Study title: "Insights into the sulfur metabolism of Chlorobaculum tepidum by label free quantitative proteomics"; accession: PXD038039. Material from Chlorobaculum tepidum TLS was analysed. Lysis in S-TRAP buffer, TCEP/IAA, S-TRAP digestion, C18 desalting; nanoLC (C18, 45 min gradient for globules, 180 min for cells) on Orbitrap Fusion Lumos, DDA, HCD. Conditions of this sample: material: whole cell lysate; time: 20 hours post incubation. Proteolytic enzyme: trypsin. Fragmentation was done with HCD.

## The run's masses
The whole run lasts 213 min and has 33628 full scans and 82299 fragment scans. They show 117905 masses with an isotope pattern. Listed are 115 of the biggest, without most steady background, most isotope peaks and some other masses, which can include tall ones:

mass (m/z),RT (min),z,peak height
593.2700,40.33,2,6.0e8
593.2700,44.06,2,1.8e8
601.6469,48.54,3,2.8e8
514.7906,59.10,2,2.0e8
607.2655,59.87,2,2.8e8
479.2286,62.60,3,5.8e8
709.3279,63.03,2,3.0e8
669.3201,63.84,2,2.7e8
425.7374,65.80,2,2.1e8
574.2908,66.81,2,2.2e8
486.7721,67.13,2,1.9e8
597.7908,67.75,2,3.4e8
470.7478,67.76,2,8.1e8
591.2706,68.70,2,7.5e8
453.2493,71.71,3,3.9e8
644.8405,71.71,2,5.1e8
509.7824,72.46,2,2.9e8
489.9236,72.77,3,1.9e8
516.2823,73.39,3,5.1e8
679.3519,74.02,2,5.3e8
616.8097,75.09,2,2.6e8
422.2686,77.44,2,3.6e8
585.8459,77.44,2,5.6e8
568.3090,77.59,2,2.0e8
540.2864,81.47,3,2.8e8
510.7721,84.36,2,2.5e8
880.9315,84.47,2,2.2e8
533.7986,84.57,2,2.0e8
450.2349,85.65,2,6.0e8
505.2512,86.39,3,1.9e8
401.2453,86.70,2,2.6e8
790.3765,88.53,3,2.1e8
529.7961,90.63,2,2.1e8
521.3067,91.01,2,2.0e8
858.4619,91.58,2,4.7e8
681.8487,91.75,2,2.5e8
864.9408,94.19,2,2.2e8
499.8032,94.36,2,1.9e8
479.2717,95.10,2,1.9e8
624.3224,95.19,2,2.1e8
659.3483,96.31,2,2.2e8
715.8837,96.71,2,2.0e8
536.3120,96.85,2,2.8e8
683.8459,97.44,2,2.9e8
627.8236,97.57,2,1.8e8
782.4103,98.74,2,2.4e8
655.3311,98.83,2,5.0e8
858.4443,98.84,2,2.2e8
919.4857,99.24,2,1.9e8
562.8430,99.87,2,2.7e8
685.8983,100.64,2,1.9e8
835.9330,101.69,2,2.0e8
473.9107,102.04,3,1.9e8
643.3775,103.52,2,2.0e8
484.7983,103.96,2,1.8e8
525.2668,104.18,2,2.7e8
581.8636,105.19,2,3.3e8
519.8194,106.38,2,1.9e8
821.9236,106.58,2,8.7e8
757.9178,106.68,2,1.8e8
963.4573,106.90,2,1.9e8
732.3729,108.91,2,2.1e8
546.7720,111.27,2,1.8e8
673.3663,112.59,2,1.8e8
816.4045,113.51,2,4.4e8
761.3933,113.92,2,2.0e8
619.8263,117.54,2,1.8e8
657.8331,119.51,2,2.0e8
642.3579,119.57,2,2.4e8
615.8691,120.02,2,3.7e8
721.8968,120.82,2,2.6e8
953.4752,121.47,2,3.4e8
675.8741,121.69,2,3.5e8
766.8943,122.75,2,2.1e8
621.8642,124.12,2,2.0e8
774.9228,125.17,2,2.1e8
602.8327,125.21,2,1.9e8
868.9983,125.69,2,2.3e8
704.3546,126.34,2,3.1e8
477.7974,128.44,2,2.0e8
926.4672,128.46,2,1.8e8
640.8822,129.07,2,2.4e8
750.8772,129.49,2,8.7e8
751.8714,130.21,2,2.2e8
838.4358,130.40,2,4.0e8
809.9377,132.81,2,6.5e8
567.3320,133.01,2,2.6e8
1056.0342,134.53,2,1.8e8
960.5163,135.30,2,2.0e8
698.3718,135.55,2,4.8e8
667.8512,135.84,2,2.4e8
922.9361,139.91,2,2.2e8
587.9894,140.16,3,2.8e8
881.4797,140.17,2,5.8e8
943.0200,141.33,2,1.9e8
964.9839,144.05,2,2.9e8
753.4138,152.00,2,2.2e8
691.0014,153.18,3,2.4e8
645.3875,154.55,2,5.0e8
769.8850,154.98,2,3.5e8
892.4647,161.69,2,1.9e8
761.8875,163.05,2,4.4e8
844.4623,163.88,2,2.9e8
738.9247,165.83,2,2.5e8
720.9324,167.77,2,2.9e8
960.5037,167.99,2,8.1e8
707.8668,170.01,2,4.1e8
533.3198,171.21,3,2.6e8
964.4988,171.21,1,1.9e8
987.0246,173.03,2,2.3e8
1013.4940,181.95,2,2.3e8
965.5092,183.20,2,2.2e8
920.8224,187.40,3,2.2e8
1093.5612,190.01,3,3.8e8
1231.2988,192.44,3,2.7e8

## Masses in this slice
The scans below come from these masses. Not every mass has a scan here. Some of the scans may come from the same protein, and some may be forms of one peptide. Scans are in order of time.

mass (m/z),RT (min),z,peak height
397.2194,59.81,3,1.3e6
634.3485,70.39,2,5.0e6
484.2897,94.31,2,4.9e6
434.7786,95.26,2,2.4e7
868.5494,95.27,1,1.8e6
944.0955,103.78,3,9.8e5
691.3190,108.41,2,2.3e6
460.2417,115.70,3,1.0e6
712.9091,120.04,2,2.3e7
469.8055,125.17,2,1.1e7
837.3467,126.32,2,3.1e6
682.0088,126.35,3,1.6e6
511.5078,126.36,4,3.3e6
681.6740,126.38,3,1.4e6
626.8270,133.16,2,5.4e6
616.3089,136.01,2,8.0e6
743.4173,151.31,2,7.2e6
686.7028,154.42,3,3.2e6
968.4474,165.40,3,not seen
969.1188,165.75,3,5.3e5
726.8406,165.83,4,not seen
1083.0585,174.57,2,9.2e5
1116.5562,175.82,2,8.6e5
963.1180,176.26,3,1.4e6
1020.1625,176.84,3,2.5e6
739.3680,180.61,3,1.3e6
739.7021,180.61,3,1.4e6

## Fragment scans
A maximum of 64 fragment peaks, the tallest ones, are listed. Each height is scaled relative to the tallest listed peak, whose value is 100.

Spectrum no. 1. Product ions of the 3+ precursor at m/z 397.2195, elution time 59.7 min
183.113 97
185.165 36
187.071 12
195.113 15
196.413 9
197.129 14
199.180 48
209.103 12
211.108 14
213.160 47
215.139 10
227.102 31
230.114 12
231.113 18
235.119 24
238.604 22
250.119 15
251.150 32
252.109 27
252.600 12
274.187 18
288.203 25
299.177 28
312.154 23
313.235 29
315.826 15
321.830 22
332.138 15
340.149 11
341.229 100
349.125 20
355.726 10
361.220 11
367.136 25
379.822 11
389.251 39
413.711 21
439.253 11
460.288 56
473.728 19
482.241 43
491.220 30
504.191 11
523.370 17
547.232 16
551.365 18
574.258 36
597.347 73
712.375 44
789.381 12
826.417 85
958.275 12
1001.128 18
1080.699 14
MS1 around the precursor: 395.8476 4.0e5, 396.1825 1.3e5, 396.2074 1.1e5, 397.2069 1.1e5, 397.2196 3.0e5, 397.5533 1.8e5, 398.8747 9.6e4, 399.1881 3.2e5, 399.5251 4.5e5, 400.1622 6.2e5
Sequence: IIHNDHATLR
Match confidence: secure
Alternatives: none
Protein: histidine kinase (CT0531, Q8KF01)
Peak identities: y2 +LR = 288.203, y3 +T = 389.251, y4 +A = 460.288, y5 +H = 597.347, y5++ = 299.177, y6 +D = 712.375, y7 +N = 826.417, y7++ = 413.711, y8++ +H = 482.241, y8+++ = 321.830, y8-NH3++ = 473.728, a2 = 199.180, int(HND) = 367.136, int(HNDH) = 504.191

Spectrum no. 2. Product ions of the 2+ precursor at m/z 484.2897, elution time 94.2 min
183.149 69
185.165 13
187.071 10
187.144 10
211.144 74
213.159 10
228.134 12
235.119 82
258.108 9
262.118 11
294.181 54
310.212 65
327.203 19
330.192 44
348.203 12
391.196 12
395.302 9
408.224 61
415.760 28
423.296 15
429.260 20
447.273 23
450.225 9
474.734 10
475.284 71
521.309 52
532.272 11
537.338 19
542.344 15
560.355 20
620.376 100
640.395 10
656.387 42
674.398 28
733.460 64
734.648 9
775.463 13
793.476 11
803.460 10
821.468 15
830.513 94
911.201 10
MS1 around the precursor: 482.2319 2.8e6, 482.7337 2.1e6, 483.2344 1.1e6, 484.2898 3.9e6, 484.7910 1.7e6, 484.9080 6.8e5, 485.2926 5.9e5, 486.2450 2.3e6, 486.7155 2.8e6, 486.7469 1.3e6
Sequence: HPIVINFK
Match confidence: secure
Alternatives: none
Protein: histidine kinase (CT0531, Q8KF01)
Peak identities: y2 +FK = 294.181, y3 +N = 408.224, y4 +I = 521.309, y5 +V = 620.376, y6 +I = 733.460, y7 +P = 830.513, y7++ = 415.760, b2 +HP = 235.119, b3 +I = 348.203, b4 +V = 447.273, b5 +I = 560.355, b6 +N = 674.398, b7 +F = 821.468, y3-NH3 = 391.196, b3-H2O = 330.192, b4-H2O = 429.260, b5-H2O = 542.344, b6-H2O = 656.387, b7-H2O = 803.460, a7 = 793.476, parent-H2O++ = 475.284, int(PI-CO) = 183.149, int(IV-CO) = 185.165, int(PI) = 211.144, int(IV) = 213.159, int(IN) = 228.134, int(NF) = 262.118, int(PIV) = 310.212, int(VIN) = 327.203, int(PIVI) = 423.296, int(PIVIN) = 537.338

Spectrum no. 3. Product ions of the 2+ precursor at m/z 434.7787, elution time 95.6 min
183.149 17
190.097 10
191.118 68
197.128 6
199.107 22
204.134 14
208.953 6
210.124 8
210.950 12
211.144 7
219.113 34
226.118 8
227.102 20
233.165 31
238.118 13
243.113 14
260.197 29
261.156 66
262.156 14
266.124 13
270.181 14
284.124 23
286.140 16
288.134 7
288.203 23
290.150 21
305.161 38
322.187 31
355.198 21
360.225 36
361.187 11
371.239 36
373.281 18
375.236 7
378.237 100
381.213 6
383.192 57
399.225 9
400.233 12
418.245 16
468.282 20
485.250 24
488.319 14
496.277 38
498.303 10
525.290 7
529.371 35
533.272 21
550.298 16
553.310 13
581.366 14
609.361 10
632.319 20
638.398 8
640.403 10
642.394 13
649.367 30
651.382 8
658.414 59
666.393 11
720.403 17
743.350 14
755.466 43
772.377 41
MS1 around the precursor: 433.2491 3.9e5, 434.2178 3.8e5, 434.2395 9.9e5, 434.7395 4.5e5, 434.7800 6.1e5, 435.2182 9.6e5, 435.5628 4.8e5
Sequence: LPEGVILK
Match confidence: secure
Alternatives: none
Protein: 6-carboxy-5,6,7,8-tetrahydropterin synthase (CT1437, Q8KCI4)
Peak identities: y2 +LK = 260.197, y3 +I = 373.281, y5 +GV = 529.371, y6 +E = 658.414, y7 +P = 755.466, y7++ = 378.237, b2 +LP = 211.144, b5 +EGV = 496.277, b6 +I = 609.361, y6-H2O = 640.403, a2 = 183.149, a5 = 468.282, a6 = 581.366, int(GVI) = 270.181, int(PEG) = 284.124, int(EGV) = 286.140, int(PEGV) = 383.192, int(EGVI) = 399.225

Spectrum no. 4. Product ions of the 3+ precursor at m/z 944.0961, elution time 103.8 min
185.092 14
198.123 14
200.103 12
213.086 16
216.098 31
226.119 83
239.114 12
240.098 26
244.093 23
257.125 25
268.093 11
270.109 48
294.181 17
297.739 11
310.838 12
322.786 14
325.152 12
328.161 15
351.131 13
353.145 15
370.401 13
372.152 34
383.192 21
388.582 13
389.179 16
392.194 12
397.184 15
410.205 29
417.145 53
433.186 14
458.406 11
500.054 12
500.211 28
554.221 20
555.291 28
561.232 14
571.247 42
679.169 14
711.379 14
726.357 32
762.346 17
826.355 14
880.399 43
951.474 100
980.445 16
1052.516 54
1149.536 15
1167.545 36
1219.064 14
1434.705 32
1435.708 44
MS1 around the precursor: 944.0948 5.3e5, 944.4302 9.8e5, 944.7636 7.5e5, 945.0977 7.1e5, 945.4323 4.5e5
Sequence: NEQQAPSPQPDGM[+15.9949]PAVDTPQGNNFFK
Match confidence: probable
Alternatives: none
Protein: histidine kinase (CT0531, Q8KF01)
Peak identities: y2 +FK = 294.181, y4 +NF = 555.291, y6 +GN = 726.357, y8 +PQ = 951.474, y9 +T = 1052.516, y10 +D = 1167.545, y13 +PAV = 1434.705, b2 +NE = 244.093, b3 +Q = 372.152, b4 +Q = 500.211, b5 +A = 571.247, b9 = 980.445, y10-H2O = 1149.536, b5-NH3 = 554.221, a2 = 216.098, int(PS) = 185.092, int(PQ-CO) = 198.123, int(QA) = 200.103, int(PD) = 213.086, int(PQ) = 226.119, int(QQ) = 257.125, int(PDG) = 270.109, int(QQA) = 328.161, int(PAVD) = 383.192, int(PQGN) = 397.184, int(PSPQ) = 410.205, int(PDGM[+15.9949]) = 417.145, int(GNNF) = 433.186, y13 iso1 = 1435.708

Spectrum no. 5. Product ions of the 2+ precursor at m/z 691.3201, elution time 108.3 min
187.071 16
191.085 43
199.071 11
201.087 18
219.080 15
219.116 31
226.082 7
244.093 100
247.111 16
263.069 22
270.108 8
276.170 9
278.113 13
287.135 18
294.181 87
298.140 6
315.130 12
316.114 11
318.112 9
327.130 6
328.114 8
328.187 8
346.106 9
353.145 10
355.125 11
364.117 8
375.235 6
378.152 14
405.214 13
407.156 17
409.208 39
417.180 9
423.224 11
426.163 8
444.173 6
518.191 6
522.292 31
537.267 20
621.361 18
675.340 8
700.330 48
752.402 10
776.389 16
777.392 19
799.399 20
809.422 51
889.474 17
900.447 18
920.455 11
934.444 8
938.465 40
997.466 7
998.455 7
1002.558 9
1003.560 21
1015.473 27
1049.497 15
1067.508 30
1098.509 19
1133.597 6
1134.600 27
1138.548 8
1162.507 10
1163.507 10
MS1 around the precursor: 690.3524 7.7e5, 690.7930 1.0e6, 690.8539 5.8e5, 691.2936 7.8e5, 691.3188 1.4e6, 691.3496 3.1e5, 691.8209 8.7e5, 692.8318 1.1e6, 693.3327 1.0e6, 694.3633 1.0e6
Sequence: AGDAEEGMVIDFK
Match confidence: secure
Alternatives: none
Protein: 6-carboxy-5,6,7,8-tetrahydropterin synthase (CT1437, Q8KCI4)
Peak identities: y2 +FK = 294.181, y3 +D = 409.208, y4 +I = 522.292, y5 +V = 621.361, y6 +M = 752.402, y7 +G = 809.422, y7++ = 405.214, y8 +E = 938.465, y9 +E = 1067.508, y10 +A = 1138.548, b3 +AGD = 244.093, b4 +A = 315.130, b5 +E = 444.173, y2-H2O = 276.170, y8-H2O = 920.455, y9-H2O = 1049.497, b3-H2O = 226.082, b5-H2O = 426.163, a4 = 287.135, int(DA) = 187.071, int(AE) = 201.087, int(DAE) = 316.114, int(EGM) = 318.112, int(VID) = 328.187, int(EGMV) = 417.180
Probable second peptide in the scan: SMM[+15.9949]DTVYNEFK/2 at m/z 690.79, with b2 = 219.080, y3 = 423.224, y4 = 537.267, y5 = 700.330, y6 = 799.399, y7 = 900.447, y8 = 1015.473, y9 = 1162.507

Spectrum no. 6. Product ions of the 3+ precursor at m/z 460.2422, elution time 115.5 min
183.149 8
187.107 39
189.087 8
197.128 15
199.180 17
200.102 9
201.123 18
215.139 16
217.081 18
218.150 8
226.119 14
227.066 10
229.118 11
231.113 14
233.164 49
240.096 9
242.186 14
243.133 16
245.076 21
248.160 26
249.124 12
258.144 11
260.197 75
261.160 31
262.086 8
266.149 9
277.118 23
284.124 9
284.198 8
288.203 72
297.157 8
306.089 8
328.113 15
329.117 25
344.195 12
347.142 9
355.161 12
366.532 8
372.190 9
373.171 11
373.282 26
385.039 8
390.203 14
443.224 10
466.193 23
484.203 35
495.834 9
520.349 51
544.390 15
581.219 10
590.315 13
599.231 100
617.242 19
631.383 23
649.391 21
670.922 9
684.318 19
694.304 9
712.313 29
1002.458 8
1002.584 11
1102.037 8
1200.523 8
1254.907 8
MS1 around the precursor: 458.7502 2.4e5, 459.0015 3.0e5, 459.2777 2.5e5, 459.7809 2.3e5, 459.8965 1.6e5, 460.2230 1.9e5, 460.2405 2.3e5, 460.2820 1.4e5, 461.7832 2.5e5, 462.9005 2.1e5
Sequence: EDKEDLEFILK
Match confidence: secure
Alternatives: none
Protein: 6-carboxy-5,6,7,8-tetrahydropterin synthase (CT1437, Q8KCI4)
Peak identities: y2 +LK = 260.197, y3 +I = 373.282, y4 +F = 520.349, y5 +E = 649.391, b2 +ED = 245.076, b3 +K = 373.171, b5 +ED = 617.242, y2-H2O = 242.186, y5-H2O = 631.383, b2-H2O = 227.066, b3-H2O = 355.161, b4-H2O = 484.203, b5-H2O = 599.231, b6-H2O = 712.313, a2 = 217.081, int(LEF-H2O) = 372.190, int(LEF) = 390.203

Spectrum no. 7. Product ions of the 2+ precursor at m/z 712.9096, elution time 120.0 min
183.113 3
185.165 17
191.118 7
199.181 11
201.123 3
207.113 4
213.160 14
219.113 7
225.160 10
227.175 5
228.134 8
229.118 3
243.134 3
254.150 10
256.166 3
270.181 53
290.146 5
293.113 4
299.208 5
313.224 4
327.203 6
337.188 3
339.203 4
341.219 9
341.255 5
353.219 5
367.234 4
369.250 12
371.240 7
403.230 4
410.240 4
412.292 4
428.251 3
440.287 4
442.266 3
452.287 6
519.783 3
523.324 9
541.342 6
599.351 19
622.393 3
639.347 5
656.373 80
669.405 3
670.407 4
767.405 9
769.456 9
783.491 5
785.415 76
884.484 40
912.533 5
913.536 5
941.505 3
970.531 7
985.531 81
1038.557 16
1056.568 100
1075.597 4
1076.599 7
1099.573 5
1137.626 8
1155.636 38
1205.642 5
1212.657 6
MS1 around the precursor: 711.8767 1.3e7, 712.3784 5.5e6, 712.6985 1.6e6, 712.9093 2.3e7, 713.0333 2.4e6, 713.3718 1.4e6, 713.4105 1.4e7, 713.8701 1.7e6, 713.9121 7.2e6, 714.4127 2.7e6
Sequence: GVIVATVEGPVIDR
Match confidence: secure
Alternatives: none
Protein: 6-carboxy-5,6,7,8-tetrahydropterin synthase (CT1437, Q8KCI4)
Peak identities: y2 +DR = 290.146, y3 +I = 403.230, y5 +PV = 599.351, y6 +G = 656.373, y7 +E = 785.415, y8 +V = 884.484, y9 +T = 985.531, y10 +A = 1056.568, y11 +V = 1155.636, b3 +GVI = 270.181, b4 +V = 369.250, b5 +A = 440.287, y6-NH3 = 639.347, y7-H2O = 767.405, y10-H2O = 1038.557, y10-H2O++ = 519.783, y11-H2O = 1137.626, b6-H2O = 523.324, b7-H2O = 622.393, a4 = 341.255, a5 = 412.292, int(TV-H2O) = 183.113, int(VI-CO) = 185.165, int(TV) = 201.123, int(VI) = 213.160, int(VE) = 229.118, int(GPV) = 254.150, int(GPVI) = 367.234

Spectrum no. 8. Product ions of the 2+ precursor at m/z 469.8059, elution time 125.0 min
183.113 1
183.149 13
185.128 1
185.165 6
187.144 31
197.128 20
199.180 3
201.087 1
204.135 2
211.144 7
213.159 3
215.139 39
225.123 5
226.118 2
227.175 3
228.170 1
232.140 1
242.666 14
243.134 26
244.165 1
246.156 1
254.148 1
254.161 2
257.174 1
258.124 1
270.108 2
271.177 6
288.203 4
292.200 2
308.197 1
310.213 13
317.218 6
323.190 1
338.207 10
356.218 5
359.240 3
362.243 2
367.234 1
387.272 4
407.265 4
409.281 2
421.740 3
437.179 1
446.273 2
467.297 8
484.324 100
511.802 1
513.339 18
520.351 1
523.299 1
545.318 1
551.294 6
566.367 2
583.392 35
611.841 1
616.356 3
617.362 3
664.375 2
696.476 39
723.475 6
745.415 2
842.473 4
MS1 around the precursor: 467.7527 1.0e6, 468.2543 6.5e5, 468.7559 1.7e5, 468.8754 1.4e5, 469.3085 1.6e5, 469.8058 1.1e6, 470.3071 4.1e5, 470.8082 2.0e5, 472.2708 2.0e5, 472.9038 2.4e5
Sequence: ELIVPVIR
Match confidence: secure
Alternatives: none
Protein: histidine kinase (CT0531, Q8KF01)
Peak identities: y2 +IR = 288.203, y3 +V = 387.272, y4 +P = 484.324, y4++ = 242.666, y5 +V = 583.392, y5++ = 292.200, y6 +I = 696.476, b2 +EL = 243.134, b3 +I = 356.218, y2-NH3 = 271.177, y4-NH3 = 467.297, y5-NH3 = 566.367, b2-H2O = 225.123, b3-H2O = 338.207, a2 = 215.139, int(IV-CO) = 185.165, int(VP) = 197.128, int(LI-CO) = 199.180, int(IV) = 213.159, int(LI) = 227.175, int(IVP) = 310.213, int(IVPV) = 409.281

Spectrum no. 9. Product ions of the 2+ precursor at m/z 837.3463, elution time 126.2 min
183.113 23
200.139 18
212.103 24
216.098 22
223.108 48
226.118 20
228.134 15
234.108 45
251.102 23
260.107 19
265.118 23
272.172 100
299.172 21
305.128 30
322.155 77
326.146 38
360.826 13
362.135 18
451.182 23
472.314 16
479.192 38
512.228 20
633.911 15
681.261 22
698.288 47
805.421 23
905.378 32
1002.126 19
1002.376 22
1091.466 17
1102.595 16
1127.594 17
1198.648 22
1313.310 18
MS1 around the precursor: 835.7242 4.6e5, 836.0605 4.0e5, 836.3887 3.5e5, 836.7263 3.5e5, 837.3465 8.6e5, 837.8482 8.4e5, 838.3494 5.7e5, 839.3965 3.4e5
Sequence: WYETPNNWADYTGG
Match confidence: probable
Alternatives: none
Protein: 6-carboxy-5,6,7,8-tetrahydropterin synthase (CT1437, Q8KCI4)
Peak identities: y3 +TGG = 234.108, b3 +WYE = 479.192, b7 = 905.378, b8 +W = 1091.466, y3-H2O = 216.098, a2 = 322.155, int(PNN) = 326.146, int(ADYT) = 451.182, int(PNNW) = 512.228, int(PNNWAD) = 698.288

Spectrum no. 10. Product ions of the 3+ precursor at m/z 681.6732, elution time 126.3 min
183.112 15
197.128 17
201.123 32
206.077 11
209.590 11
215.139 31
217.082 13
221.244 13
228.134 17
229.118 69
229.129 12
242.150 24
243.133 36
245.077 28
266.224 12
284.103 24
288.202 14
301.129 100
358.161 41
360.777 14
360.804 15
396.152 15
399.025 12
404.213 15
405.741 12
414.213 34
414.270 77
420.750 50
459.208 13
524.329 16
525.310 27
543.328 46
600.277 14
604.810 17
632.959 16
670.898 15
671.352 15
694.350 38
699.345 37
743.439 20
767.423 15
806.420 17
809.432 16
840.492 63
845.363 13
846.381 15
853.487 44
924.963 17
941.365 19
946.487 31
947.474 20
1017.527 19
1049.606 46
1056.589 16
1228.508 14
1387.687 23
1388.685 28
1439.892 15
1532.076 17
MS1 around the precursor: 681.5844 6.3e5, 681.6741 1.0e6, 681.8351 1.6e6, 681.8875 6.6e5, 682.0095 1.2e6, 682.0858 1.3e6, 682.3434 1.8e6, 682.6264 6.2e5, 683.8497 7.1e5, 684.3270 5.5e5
Sequence: IDEINAPSWAHEHPWLK
Match confidence: probable
Alternatives: none
Protein: histidine kinase (CT0531, Q8KF01)
Peak identities: y4 = 543.328, y6 +EH = 809.432, y7 +H = 946.487, y8 +A = 1017.527, y11 +PSW = 1387.687, y11++ = 694.350, b2 +ID = 229.118, b3 +E = 358.161, a2 = 201.123, y11 iso1 = 1388.685
Probable second peptide in the scan: YHIEGVMGPDEFHEELPGSGKPGLK/4 at m/z 681.58, with b2 = 301.129, b3 = 414.213, y4 = 414.270, b5 = 600.277, b6 = 699.345, y8 = 743.439, y9 = 840.492

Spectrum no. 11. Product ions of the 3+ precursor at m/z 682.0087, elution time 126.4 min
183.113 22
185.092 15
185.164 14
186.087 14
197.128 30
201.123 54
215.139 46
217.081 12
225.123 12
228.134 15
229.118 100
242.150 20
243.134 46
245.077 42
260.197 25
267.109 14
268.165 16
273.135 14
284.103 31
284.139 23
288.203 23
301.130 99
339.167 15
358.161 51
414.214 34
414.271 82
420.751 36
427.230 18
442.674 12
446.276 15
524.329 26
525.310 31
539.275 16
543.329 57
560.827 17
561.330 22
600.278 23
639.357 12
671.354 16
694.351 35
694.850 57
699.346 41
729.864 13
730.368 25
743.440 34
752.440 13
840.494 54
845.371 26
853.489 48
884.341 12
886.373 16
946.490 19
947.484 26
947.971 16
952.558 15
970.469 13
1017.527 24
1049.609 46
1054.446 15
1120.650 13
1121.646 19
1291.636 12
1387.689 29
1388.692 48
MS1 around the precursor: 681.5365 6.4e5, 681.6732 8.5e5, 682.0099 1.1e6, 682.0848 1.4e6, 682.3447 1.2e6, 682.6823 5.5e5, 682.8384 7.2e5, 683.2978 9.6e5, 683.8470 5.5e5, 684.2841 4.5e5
Sequence: IDEINAPSWAHEHPWLK isolated at M+1
Match confidence: secure
Alternatives: none
Protein: histidine kinase (CT0531, Q8KF01)
Peak identities: y2 +LK = 260.197, y3 +W = 446.276, y4 +P = 543.329, y7 +HEH = 946.490, y8 +A = 1017.527, y11 +PSW = 1387.689, y11++ = 694.351, y12++ +A = 729.864, b2 +ID = 229.118, b3 +E = 358.161, a2 = 201.123, y11++ iso1 = 694.850, y12++ iso1 = 730.368, y11 iso1 = 1388.692

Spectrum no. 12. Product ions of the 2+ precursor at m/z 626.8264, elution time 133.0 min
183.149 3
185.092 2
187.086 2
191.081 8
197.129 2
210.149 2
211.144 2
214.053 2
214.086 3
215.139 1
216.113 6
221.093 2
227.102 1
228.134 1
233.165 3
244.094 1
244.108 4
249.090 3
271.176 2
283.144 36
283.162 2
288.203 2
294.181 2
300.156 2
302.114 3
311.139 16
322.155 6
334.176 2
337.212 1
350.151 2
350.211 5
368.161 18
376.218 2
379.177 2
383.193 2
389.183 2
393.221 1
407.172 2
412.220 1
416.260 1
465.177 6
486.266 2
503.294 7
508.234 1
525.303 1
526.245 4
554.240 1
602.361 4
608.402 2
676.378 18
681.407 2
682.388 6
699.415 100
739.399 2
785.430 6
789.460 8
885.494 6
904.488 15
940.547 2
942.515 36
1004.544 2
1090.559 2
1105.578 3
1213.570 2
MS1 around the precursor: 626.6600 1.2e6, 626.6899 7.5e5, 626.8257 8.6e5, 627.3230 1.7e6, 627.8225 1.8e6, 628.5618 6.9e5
Sequence: FYGWPVSQLR
Match confidence: secure
Alternatives: none
Protein: histidine kinase (CT0531, Q8KF01)
Peak identities: y2 +LR = 288.203, y3 +Q = 416.260, y4 +S = 503.294, y5 +V = 602.361, y6 +P = 699.415, y6++ = 350.211, y7 +W = 885.494, y8 +G = 942.515, y9 +Y = 1105.578, b2 +FY = 311.139, b3 +G = 368.161, b4 +W = 554.240, y2-NH3 = 271.176, y4-NH3 = 486.266, y6-H2O = 681.407, y6-NH3 = 682.388, b3-H2O = 350.151, a2 = 283.144, a4 = 526.245, int(PV) = 197.129, int(GW-CO) = 216.113, int(YG) = 221.093, int(GW) = 244.108, int(YGW) = 407.172, int(PVSQ) = 412.220, int(PVSQL) = 525.303
Probable second peptide in the scan: YWDLPYQIR/2 at m/z 627.32, with b3 = 465.177, y5 = 676.378, y6 = 789.460, y7 = 904.488

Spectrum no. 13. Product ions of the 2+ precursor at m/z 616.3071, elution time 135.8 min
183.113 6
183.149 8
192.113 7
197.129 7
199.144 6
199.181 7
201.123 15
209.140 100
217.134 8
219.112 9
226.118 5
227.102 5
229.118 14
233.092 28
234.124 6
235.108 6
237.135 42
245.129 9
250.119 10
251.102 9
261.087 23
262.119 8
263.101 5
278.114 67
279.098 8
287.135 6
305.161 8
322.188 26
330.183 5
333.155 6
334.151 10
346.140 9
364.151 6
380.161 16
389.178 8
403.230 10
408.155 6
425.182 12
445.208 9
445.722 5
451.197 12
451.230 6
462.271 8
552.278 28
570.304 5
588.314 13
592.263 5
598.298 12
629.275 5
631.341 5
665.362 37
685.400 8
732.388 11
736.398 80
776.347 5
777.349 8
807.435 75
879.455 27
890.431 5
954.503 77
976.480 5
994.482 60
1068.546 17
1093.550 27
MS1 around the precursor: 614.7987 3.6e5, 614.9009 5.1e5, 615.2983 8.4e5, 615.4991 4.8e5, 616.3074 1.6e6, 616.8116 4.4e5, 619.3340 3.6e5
Sequence: YNFAALTEFR
Match confidence: secure
Alternatives: none
Protein: histidine kinase (CT0531, Q8KF01)
Peak identities: y2 +FR = 322.188, y3 +E = 451.230, y4 +T = 552.278, y5 +L = 665.362, y6 +A = 736.398, y7 +A = 807.435, y8 +F = 954.503, y9 +N = 1068.546, b2 +YN = 278.114, b3 +F = 425.182, y2-NH3 = 305.161, b2-NH3 = 261.087, b3-NH3 = 408.155, a2 = 250.119, int(FA) = 219.112, int(NF-CO) = 234.124, int(NF) = 262.119, int(NFA) = 333.155

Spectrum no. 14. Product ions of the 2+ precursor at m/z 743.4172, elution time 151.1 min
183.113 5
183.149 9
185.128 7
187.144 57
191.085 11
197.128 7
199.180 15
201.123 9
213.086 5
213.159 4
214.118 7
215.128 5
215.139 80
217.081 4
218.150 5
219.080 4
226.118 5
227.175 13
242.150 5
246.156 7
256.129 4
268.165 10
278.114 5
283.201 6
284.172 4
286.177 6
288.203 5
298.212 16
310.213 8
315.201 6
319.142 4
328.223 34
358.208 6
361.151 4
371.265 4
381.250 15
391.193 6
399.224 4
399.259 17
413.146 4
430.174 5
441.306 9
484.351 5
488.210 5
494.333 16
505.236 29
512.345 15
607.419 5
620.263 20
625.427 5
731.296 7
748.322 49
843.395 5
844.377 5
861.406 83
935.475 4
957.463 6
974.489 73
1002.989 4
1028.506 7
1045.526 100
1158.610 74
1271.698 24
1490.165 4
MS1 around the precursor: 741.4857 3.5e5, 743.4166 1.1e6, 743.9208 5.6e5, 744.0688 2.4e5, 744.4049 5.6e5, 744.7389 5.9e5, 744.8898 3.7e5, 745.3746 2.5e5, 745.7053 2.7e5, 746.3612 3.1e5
Sequence: TLILAIIQDNSER
Match confidence: secure
Alternatives: none
Protein: histidine kinase (CT0531, Q8KF01)
Peak identities: y3 +SER = 391.193, y4 +N = 505.236, y5 +D = 620.263, y6 +Q = 748.322, y7 +I = 861.406, y8 +I = 974.489, y9 +A = 1045.526, y10 +L = 1158.610, y11 +I = 1271.698, b2 +TL = 215.139, b3 +I = 328.223, b4 +L = 441.306, b5 +A = 512.345, b6 +I = 625.427, y4-NH3 = 488.210, y6-NH3 = 731.296, y7-H2O = 843.395, y7-NH3 = 844.377, y8-NH3 = 957.463, y9-NH3 = 1028.506, b2-H2O = 197.128, b3-H2O = 310.213, b5-H2O = 494.333, b6-H2O = 607.419, a2 = 187.144, a5 = 484.351, int(LA) = 185.128, int(LI-CO) = 199.180, int(SE) = 217.081, int(LI) = 227.175, int(IQ) = 242.150, int(ILA) = 298.212

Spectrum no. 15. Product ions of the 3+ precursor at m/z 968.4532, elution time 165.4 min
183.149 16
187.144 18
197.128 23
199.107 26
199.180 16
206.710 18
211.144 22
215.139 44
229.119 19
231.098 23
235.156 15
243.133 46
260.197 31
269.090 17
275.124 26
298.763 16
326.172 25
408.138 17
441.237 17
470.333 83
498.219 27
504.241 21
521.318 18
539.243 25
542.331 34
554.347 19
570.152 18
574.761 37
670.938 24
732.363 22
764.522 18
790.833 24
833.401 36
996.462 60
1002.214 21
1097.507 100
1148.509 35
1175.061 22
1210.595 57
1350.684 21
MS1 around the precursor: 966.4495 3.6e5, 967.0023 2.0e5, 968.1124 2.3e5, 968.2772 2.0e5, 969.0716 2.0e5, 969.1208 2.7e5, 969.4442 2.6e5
Sequence: HHLLEM[+15.9949]ADNASTEDLLTYTLDEAER
Match confidence: probable
Alternatives: none
Protein: histidine kinase (CT0531, Q8KF01)
Peak identities: y4 = 504.241, y6 +LD = 732.363, y7 +T = 833.401, y8 +Y = 996.462, y9 +T = 1097.507, y10 +L = 1210.595, b2 +HH = 275.124, b9++ = 539.243, b10 +A = 1148.509, b10++ = 574.761, b14++ = 790.833

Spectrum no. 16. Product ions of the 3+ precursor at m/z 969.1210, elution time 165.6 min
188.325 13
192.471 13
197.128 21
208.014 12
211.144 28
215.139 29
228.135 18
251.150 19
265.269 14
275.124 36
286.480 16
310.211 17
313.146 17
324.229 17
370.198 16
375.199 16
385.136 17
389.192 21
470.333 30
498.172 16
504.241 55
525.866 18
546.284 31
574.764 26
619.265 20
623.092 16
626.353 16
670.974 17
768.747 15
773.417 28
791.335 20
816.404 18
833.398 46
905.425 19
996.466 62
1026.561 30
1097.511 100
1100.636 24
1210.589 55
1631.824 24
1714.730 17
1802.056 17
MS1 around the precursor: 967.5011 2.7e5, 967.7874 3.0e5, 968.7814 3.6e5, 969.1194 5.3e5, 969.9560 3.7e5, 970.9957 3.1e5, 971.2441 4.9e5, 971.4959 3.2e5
Sequence: HHLLEM[+15.9949]ADNASTEDLLTYTLDEAER isolated at M+2
Match confidence: probable
Alternatives: none
Protein: histidine kinase (CT0531, Q8KF01)
Peak identities: y3 +AER = 375.199, y4 +E = 504.241, y5 +D = 619.265, y7 +TL = 833.398, y8 +Y = 996.466, y9 +T = 1097.511, y10 +L = 1210.589, b2 +HH = 275.124, b4++ +LL = 251.150, b6++ +EM[+15.9949] = 389.192, b10++ = 574.764, y16-NH3++ = 905.425, b3-H2O = 370.198, int(LT-H2O) = 197.128, int(LT) = 215.139

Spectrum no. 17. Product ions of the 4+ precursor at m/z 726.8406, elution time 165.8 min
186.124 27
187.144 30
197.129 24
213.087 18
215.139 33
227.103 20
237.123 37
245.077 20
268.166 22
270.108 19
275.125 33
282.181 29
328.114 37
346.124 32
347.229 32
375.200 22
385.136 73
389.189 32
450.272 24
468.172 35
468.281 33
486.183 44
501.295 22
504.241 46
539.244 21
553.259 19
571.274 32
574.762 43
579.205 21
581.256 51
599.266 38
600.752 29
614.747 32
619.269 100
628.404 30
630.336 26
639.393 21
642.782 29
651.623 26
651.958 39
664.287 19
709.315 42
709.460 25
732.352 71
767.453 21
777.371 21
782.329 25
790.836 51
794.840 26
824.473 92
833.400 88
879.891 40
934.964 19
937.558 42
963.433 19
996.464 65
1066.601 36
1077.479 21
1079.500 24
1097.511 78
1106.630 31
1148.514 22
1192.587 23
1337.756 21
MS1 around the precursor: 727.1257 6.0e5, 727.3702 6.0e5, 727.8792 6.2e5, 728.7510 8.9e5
Sequence: HHLLEM[+15.9949]ADNASTEDLLTYTLDEAER isolated at M+1
Match confidence: secure
Alternatives: none
Protein: histidine kinase (CT0531, Q8KF01)
Peak identities: y3 +AER = 375.200, y4 +E = 504.241, y5 +D = 619.269, y6 +L = 732.352, y7 +T = 833.400, y8 +Y = 996.464, y9 +T = 1097.511, b2 +HH = 275.125, b4 +LL = 501.295, b5 +E = 630.336, b6 +M[+15.9949] = 777.371, b6++ = 389.189, b8 +AD = 963.433, b9 +N = 1077.479, b9++ = 539.244, b10 +A = 1148.514, b10++ = 574.762, b14++ = 790.836, y9-H2O = 1079.500, y10-H2O = 1192.587, b14-NH3++ = 782.329, int(TED-H2O) = 328.114, int(TED) = 346.124

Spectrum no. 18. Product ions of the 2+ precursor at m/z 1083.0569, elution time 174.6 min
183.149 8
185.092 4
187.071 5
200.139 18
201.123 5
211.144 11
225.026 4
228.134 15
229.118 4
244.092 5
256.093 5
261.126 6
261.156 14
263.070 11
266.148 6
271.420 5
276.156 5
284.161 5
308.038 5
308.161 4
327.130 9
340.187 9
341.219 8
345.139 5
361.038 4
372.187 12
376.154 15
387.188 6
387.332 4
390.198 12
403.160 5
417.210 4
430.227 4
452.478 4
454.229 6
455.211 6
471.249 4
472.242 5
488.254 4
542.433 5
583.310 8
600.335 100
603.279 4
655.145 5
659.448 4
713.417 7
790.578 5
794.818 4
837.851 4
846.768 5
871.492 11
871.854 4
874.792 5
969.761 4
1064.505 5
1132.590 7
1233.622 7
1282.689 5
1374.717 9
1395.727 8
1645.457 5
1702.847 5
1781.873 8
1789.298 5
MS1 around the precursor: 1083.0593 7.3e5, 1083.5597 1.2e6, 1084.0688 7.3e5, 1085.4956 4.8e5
Sequence: ADGTLSFVELNFGTIPLENK
Match confidence: secure
Alternatives: none
Protein: histidine kinase (CT0531, Q8KF01)
Peak identities: y2 +NK = 261.156, y3 +E = 390.198, y5 +PL = 600.335, y6 +I = 713.417, y8 +GT = 871.492, y10 +NF = 1132.590, y12 +EL = 1374.717, b2 +AD = 187.071, b3 +G = 244.092, b4 +T = 345.139, y3-H2O = 372.187, y5-NH3 = 583.310, b4-H2O = 327.130, int(PLE) = 340.187, int(DGTL) = 387.188, int(PLEN) = 454.229

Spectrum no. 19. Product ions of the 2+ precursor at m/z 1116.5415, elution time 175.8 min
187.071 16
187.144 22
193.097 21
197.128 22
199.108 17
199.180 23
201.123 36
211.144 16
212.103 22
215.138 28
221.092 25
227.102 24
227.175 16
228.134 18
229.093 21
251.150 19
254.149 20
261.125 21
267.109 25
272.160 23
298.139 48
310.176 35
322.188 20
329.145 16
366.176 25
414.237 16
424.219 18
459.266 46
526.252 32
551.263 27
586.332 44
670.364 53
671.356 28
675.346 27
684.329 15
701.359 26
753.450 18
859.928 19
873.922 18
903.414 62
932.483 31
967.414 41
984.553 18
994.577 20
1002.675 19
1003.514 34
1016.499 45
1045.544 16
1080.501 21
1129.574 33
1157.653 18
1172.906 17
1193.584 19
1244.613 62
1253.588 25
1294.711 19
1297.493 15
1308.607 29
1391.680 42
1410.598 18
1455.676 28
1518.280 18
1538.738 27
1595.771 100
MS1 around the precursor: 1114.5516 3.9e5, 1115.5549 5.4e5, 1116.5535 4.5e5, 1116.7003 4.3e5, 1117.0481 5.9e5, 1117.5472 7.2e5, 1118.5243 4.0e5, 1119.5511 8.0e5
Sequence: LTGSTLGFFDLISDDQSIM[+15.9949]R
Match confidence: probable
Alternatives: none
Protein: histidine kinase (CT0531, Q8KF01)
Peak identities: y8 = 967.414, y9 +I = 1080.501, y10 +L = 1193.584, y11 +D = 1308.607, y12 +F = 1455.676, b2 +LT = 215.138, b3 +G = 272.160, y5-CH4SO = 586.332, y6-CH4SO = 701.359, y8-CH4SO = 903.414, y9-CH4SO = 1016.499, y11-CH4SO = 1244.613, y12-CH4SO = 1391.680, y13-CH4SO = 1538.738, y14-CH4SO = 1595.771, b2-H2O = 197.128, b3-H2O = 254.149, a2 = 187.144

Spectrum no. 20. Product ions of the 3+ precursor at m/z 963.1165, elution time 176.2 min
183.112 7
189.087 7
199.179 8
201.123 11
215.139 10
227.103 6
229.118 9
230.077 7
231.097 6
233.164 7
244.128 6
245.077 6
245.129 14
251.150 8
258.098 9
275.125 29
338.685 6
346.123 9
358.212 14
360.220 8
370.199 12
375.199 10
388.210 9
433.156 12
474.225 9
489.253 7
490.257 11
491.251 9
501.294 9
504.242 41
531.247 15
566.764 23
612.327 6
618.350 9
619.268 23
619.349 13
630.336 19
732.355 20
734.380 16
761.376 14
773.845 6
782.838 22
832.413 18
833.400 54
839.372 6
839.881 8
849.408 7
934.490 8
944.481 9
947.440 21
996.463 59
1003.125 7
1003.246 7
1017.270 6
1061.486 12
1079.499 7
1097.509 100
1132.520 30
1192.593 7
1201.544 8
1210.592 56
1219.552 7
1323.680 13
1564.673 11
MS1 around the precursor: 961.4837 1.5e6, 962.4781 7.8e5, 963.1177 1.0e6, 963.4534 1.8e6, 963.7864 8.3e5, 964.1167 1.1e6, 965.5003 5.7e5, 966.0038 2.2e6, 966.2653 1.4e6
Relative to scan 15, this peptide measures about 16.01 Da lighter. Shared peaks include scan 15's b2, y4, y6, y7, y8, y9 and y10. Shifted by that mass, divided by the ion's charge: scan 15's b9++ to 531.247, b10 to 1132.520, b10++ to 566.764, b14++ to 782.838.
Sequence: HHLLEMADNASTEDLLTYTLDEAER
Match confidence: secure
Alternatives: none
Protein: histidine kinase (CT0531, Q8KF01)
Peak identities: y3 +AER = 375.199, y4 +E = 504.242, y5 +D = 619.268, y6 +L = 732.355, y7 +T = 833.400, y8 +Y = 996.463, y9 +T = 1097.509, y10 +L = 1210.592, y11 +L = 1323.680, b2 +HH = 275.125, b3 +L = 388.210, b4 +L = 501.294, b4++ = 251.150, b5 +E = 630.336, b6 +M = 761.376, b7 +A = 832.413, b8 +D = 947.440, b8++ = 474.225, b9 +N = 1061.486, b9++ = 531.247, b10 +A = 1132.520, b10++ = 566.764, b11 +S = 1219.552, b14 +TED = 1564.673, b14++ = 782.838, y9-H2O = 1079.499, y10-H2O = 1192.593, b3-H2O = 370.199, b5-H2O = 612.327, b11-H2O = 1201.544, int(ST) = 189.087, int(DL-CO) = 201.123, int(LT) = 215.139, int(DL) = 229.118, int(DN) = 230.077, int(TE) = 231.097, int(ED) = 245.077, int(TED) = 346.123, int(STED) = 433.156

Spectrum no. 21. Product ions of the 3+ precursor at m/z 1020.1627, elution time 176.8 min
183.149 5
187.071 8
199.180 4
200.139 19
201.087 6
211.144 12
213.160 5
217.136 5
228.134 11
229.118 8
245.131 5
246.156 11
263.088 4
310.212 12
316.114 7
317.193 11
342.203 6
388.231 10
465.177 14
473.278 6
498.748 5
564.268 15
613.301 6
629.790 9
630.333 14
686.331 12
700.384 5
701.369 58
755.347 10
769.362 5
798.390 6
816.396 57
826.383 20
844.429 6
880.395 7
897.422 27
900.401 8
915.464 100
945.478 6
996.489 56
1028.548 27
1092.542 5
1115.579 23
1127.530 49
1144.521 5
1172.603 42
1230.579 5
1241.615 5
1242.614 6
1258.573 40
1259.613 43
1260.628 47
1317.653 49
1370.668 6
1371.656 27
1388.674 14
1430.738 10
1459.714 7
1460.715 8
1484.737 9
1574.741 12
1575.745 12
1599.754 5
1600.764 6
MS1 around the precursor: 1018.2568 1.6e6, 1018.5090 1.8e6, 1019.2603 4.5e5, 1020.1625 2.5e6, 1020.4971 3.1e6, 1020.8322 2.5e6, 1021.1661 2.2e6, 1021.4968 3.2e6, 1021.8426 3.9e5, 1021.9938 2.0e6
Sequence: NIFENHAAVMMLIDAESGSIVDANQAAAR
Match confidence: secure
Alternatives: none
Protein: histidine kinase (CT0531, Q8KF01)
Peak identities: y2 +AR = 246.156, y3 +A = 317.193, y4 +A = 388.231, y6 +NQ = 630.333, y7 +A = 701.369, y8 +D = 816.396, y9 +V = 915.464, y10 +I = 1028.548, y11 +S = 1115.579, y12 +G = 1172.603, y14 +ES = 1388.674, y15 +A = 1459.714, y16 +D = 1574.741, b2 +NI = 228.134, b6 = 755.347, b7 +A = 826.383, b8 +A = 897.422, b9 +V = 996.489, b9++ = 498.748, b10 +M = 1127.530, b10++ = 564.268, b11 +M = 1258.573, b11++ = 629.790, b12 +L = 1371.656, b12++ = 686.331, b13 +I = 1484.737, b14 +D = 1599.754, y6-NH3 = 613.301, y8-H2O = 798.390, y13-H2O = 1241.615, y13-NH3 = 1242.614, y14-H2O = 1370.668, b8-NH3 = 880.395, a2 = 200.139, a11 = 1230.579, int(DA) = 187.071, int(AE) = 201.087, int(IV) = 213.160, int(ML-CO) = 217.136, int(ID) = 229.118, int(ML) = 245.131, int(MM) = 263.088, int(DAE) = 316.114, int(LID) = 342.203, y15 iso1 = 1460.715, y16 iso1 = 1575.745, b14 iso1 = 1600.764

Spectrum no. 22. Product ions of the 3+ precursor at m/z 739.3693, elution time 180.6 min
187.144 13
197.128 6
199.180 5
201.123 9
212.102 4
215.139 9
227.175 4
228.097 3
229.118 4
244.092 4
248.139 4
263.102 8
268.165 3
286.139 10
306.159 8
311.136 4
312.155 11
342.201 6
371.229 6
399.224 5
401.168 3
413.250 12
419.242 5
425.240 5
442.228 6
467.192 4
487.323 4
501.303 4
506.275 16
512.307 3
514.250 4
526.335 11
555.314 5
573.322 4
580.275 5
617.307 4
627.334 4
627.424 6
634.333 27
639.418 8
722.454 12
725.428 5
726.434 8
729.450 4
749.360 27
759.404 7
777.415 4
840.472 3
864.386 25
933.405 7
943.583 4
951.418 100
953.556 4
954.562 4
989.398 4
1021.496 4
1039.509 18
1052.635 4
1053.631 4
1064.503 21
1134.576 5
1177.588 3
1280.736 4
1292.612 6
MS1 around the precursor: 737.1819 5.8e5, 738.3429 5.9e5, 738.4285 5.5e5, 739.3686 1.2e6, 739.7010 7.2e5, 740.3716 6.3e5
Compared with scan 19, this peptide measures about 15.98 Da lighter. Shared peaks include that scan's b2. Moved by the same mass: that scan's y8 to 951.418, y9 to 1064.503, y10 to 1177.588, y11 to 1292.612.
Sequence: LTGSTLGFFDLISDDQSIMR
Match confidence: secure
Alternatives: none
Protein: histidine kinase (CT0531, Q8KF01)
Peak identities: y2 +MR = 306.159, y3 +I = 419.242, y4 +S = 506.275, y5 +Q = 634.333, y6 +D = 749.360, y7 +D = 864.386, y8 +S = 951.418, y9 +I = 1064.503, y10 +L = 1177.588, y11 +D = 1292.612, b2 +LT = 215.139, b6 = 573.322, b8 +GF = 777.415, b10 +FD = 1039.509, y5-NH3 = 617.307, y8-H2O = 933.405, b2-H2O = 197.128, b5-H2O = 442.228, b6-H2O = 555.314, b8-H2O = 759.404, b10-H2O = 1021.496, b11-H2O = 1134.576, a2 = 187.144, int(LI-CO) = 199.180, int(IS) = 201.123, int(LI) = 227.175, int(DL) = 229.118, int(DQ) = 244.092, int(FD) = 263.102, int(DLI) = 342.201, int(GFFD) = 467.192

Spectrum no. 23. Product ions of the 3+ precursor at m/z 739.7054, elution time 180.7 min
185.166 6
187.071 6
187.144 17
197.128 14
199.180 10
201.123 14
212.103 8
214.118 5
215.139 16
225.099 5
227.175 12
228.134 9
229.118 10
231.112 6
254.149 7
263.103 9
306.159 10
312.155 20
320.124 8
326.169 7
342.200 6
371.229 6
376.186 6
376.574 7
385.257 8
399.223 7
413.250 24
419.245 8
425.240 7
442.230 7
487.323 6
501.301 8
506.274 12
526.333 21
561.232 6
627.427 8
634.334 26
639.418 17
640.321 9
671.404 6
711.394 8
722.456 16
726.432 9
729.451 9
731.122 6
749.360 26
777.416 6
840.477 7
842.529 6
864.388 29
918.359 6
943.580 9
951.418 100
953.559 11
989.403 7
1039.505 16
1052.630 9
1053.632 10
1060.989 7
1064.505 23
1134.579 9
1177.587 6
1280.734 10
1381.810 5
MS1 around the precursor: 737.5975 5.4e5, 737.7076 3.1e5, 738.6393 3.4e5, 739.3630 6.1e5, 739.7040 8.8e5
Sequence: LTGSTLGFFDLISDDQSIMR isolated at M+1
Match confidence: secure
Alternatives: none
Protein: histidine kinase (CT0531, Q8KF01)
Peak identities: y2 +MR = 306.159, y3 +I = 419.245, y4 +S = 506.274, y5 +Q = 634.334, y6 +D = 749.360, y7 +D = 864.388, y8 +S = 951.418, y9 +I = 1064.505, y10 +L = 1177.587, b2 +LT = 215.139, b8 = 777.416, b10 +FD = 1039.505, b2-H2O = 197.128, b3-H2O = 254.149, b5-H2O = 442.230, b11-H2O = 1134.579, a2 = 187.144, int(LI-CO) = 199.180, int(IS) = 201.123, int(LI) = 227.175, int(DL) = 229.118, int(FD) = 263.103, int(DLI) = 342.200, int(FDL) = 376.186

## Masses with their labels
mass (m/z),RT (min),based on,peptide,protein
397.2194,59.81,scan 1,IIHNDHATLR,histidine kinase (Q8KF01)
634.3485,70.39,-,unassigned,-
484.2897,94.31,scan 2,HPIVINFK,histidine kinase (Q8KF01)
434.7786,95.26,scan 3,LPEGVILK,"6-carboxy-5,6,7,8-tetrahydropterin synthase (Q8KCI4)"
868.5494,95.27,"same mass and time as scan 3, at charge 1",LPEGVILK,"6-carboxy-5,6,7,8-tetrahydropterin synthase (Q8KCI4)"
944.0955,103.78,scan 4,NEQQAPSPQPDGM[+15.9949]PAVDTPQGNNFFK,histidine kinase (Q8KF01)
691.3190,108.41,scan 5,AGDAEEGMVIDFK,"6-carboxy-5,6,7,8-tetrahydropterin synthase (Q8KCI4)"
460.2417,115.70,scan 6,EDKEDLEFILK,"6-carboxy-5,6,7,8-tetrahydropterin synthase (Q8KCI4)"
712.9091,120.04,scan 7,GVIVATVEGPVIDR,"6-carboxy-5,6,7,8-tetrahydropterin synthase (Q8KCI4)"
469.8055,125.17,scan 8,ELIVPVIR,histidine kinase (Q8KF01)
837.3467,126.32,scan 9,WYETPNNWADYTGG,"6-carboxy-5,6,7,8-tetrahydropterin synthase (Q8KCI4)"
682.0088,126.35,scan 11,IDEINAPSWAHEHPWLK isolated at M+1,histidine kinase (Q8KF01)
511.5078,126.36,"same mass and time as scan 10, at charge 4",IDEINAPSWAHEHPWLK,histidine kinase (Q8KF01)
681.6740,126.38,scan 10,IDEINAPSWAHEHPWLK,histidine kinase (Q8KF01)
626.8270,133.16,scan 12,FYGWPVSQLR,histidine kinase (Q8KF01)
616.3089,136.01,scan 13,YNFAALTEFR,histidine kinase (Q8KF01)
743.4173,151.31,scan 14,TLILAIIQDNSER,histidine kinase (Q8KF01)
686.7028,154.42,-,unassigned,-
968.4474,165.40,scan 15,HHLLEM[+15.9949]ADNASTEDLLTYTLDEAER,histidine kinase (Q8KF01)
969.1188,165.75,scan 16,HHLLEM[+15.9949]ADNASTEDLLTYTLDEAER isolated at M+2,histidine kinase (Q8KF01)
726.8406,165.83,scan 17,HHLLEM[+15.9949]ADNASTEDLLTYTLDEAER isolated at M+1,histidine kinase (Q8KF01)
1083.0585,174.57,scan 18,ADGTLSFVELNFGTIPLENK,histidine kinase (Q8KF01)
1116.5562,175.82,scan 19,LTGSTLGFFDLISDDQSIM[+15.9949]R,histidine kinase (Q8KF01)
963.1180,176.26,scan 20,HHLLEMADNASTEDLLTYTLDEAER,histidine kinase (Q8KF01)
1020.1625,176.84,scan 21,NIFENHAAVMMLIDAESGSIVDANQAAAR,histidine kinase (Q8KF01)
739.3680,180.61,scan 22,LTGSTLGFFDLISDDQSIMR,histidine kinase (Q8KF01)
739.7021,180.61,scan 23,LTGSTLGFFDLISDDQSIMR isolated at M+1,histidine kinase (Q8KF01)

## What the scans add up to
- Scans 1, 2, 4, 8, 10, 11, 12, 13, 14, 15, 16, 17, 18, 19, 20, 21, 22 and 23: 12 peptides of histidine kinase (CT0531, Q8KF01). These scans cover residues 10-74, 78-94, 111-198, 215-222, 234-243 and 258-265 of its 710 residues.
- Scans 3, 5, 6, 7 and 9: 5 peptides of 6-carboxy-5,6,7,8-tetrahydropterin synthase (CT1437, Q8KCI4). These scans cover residues 66-92, 115-125, 154-161 and 165-178 of its 178 residues.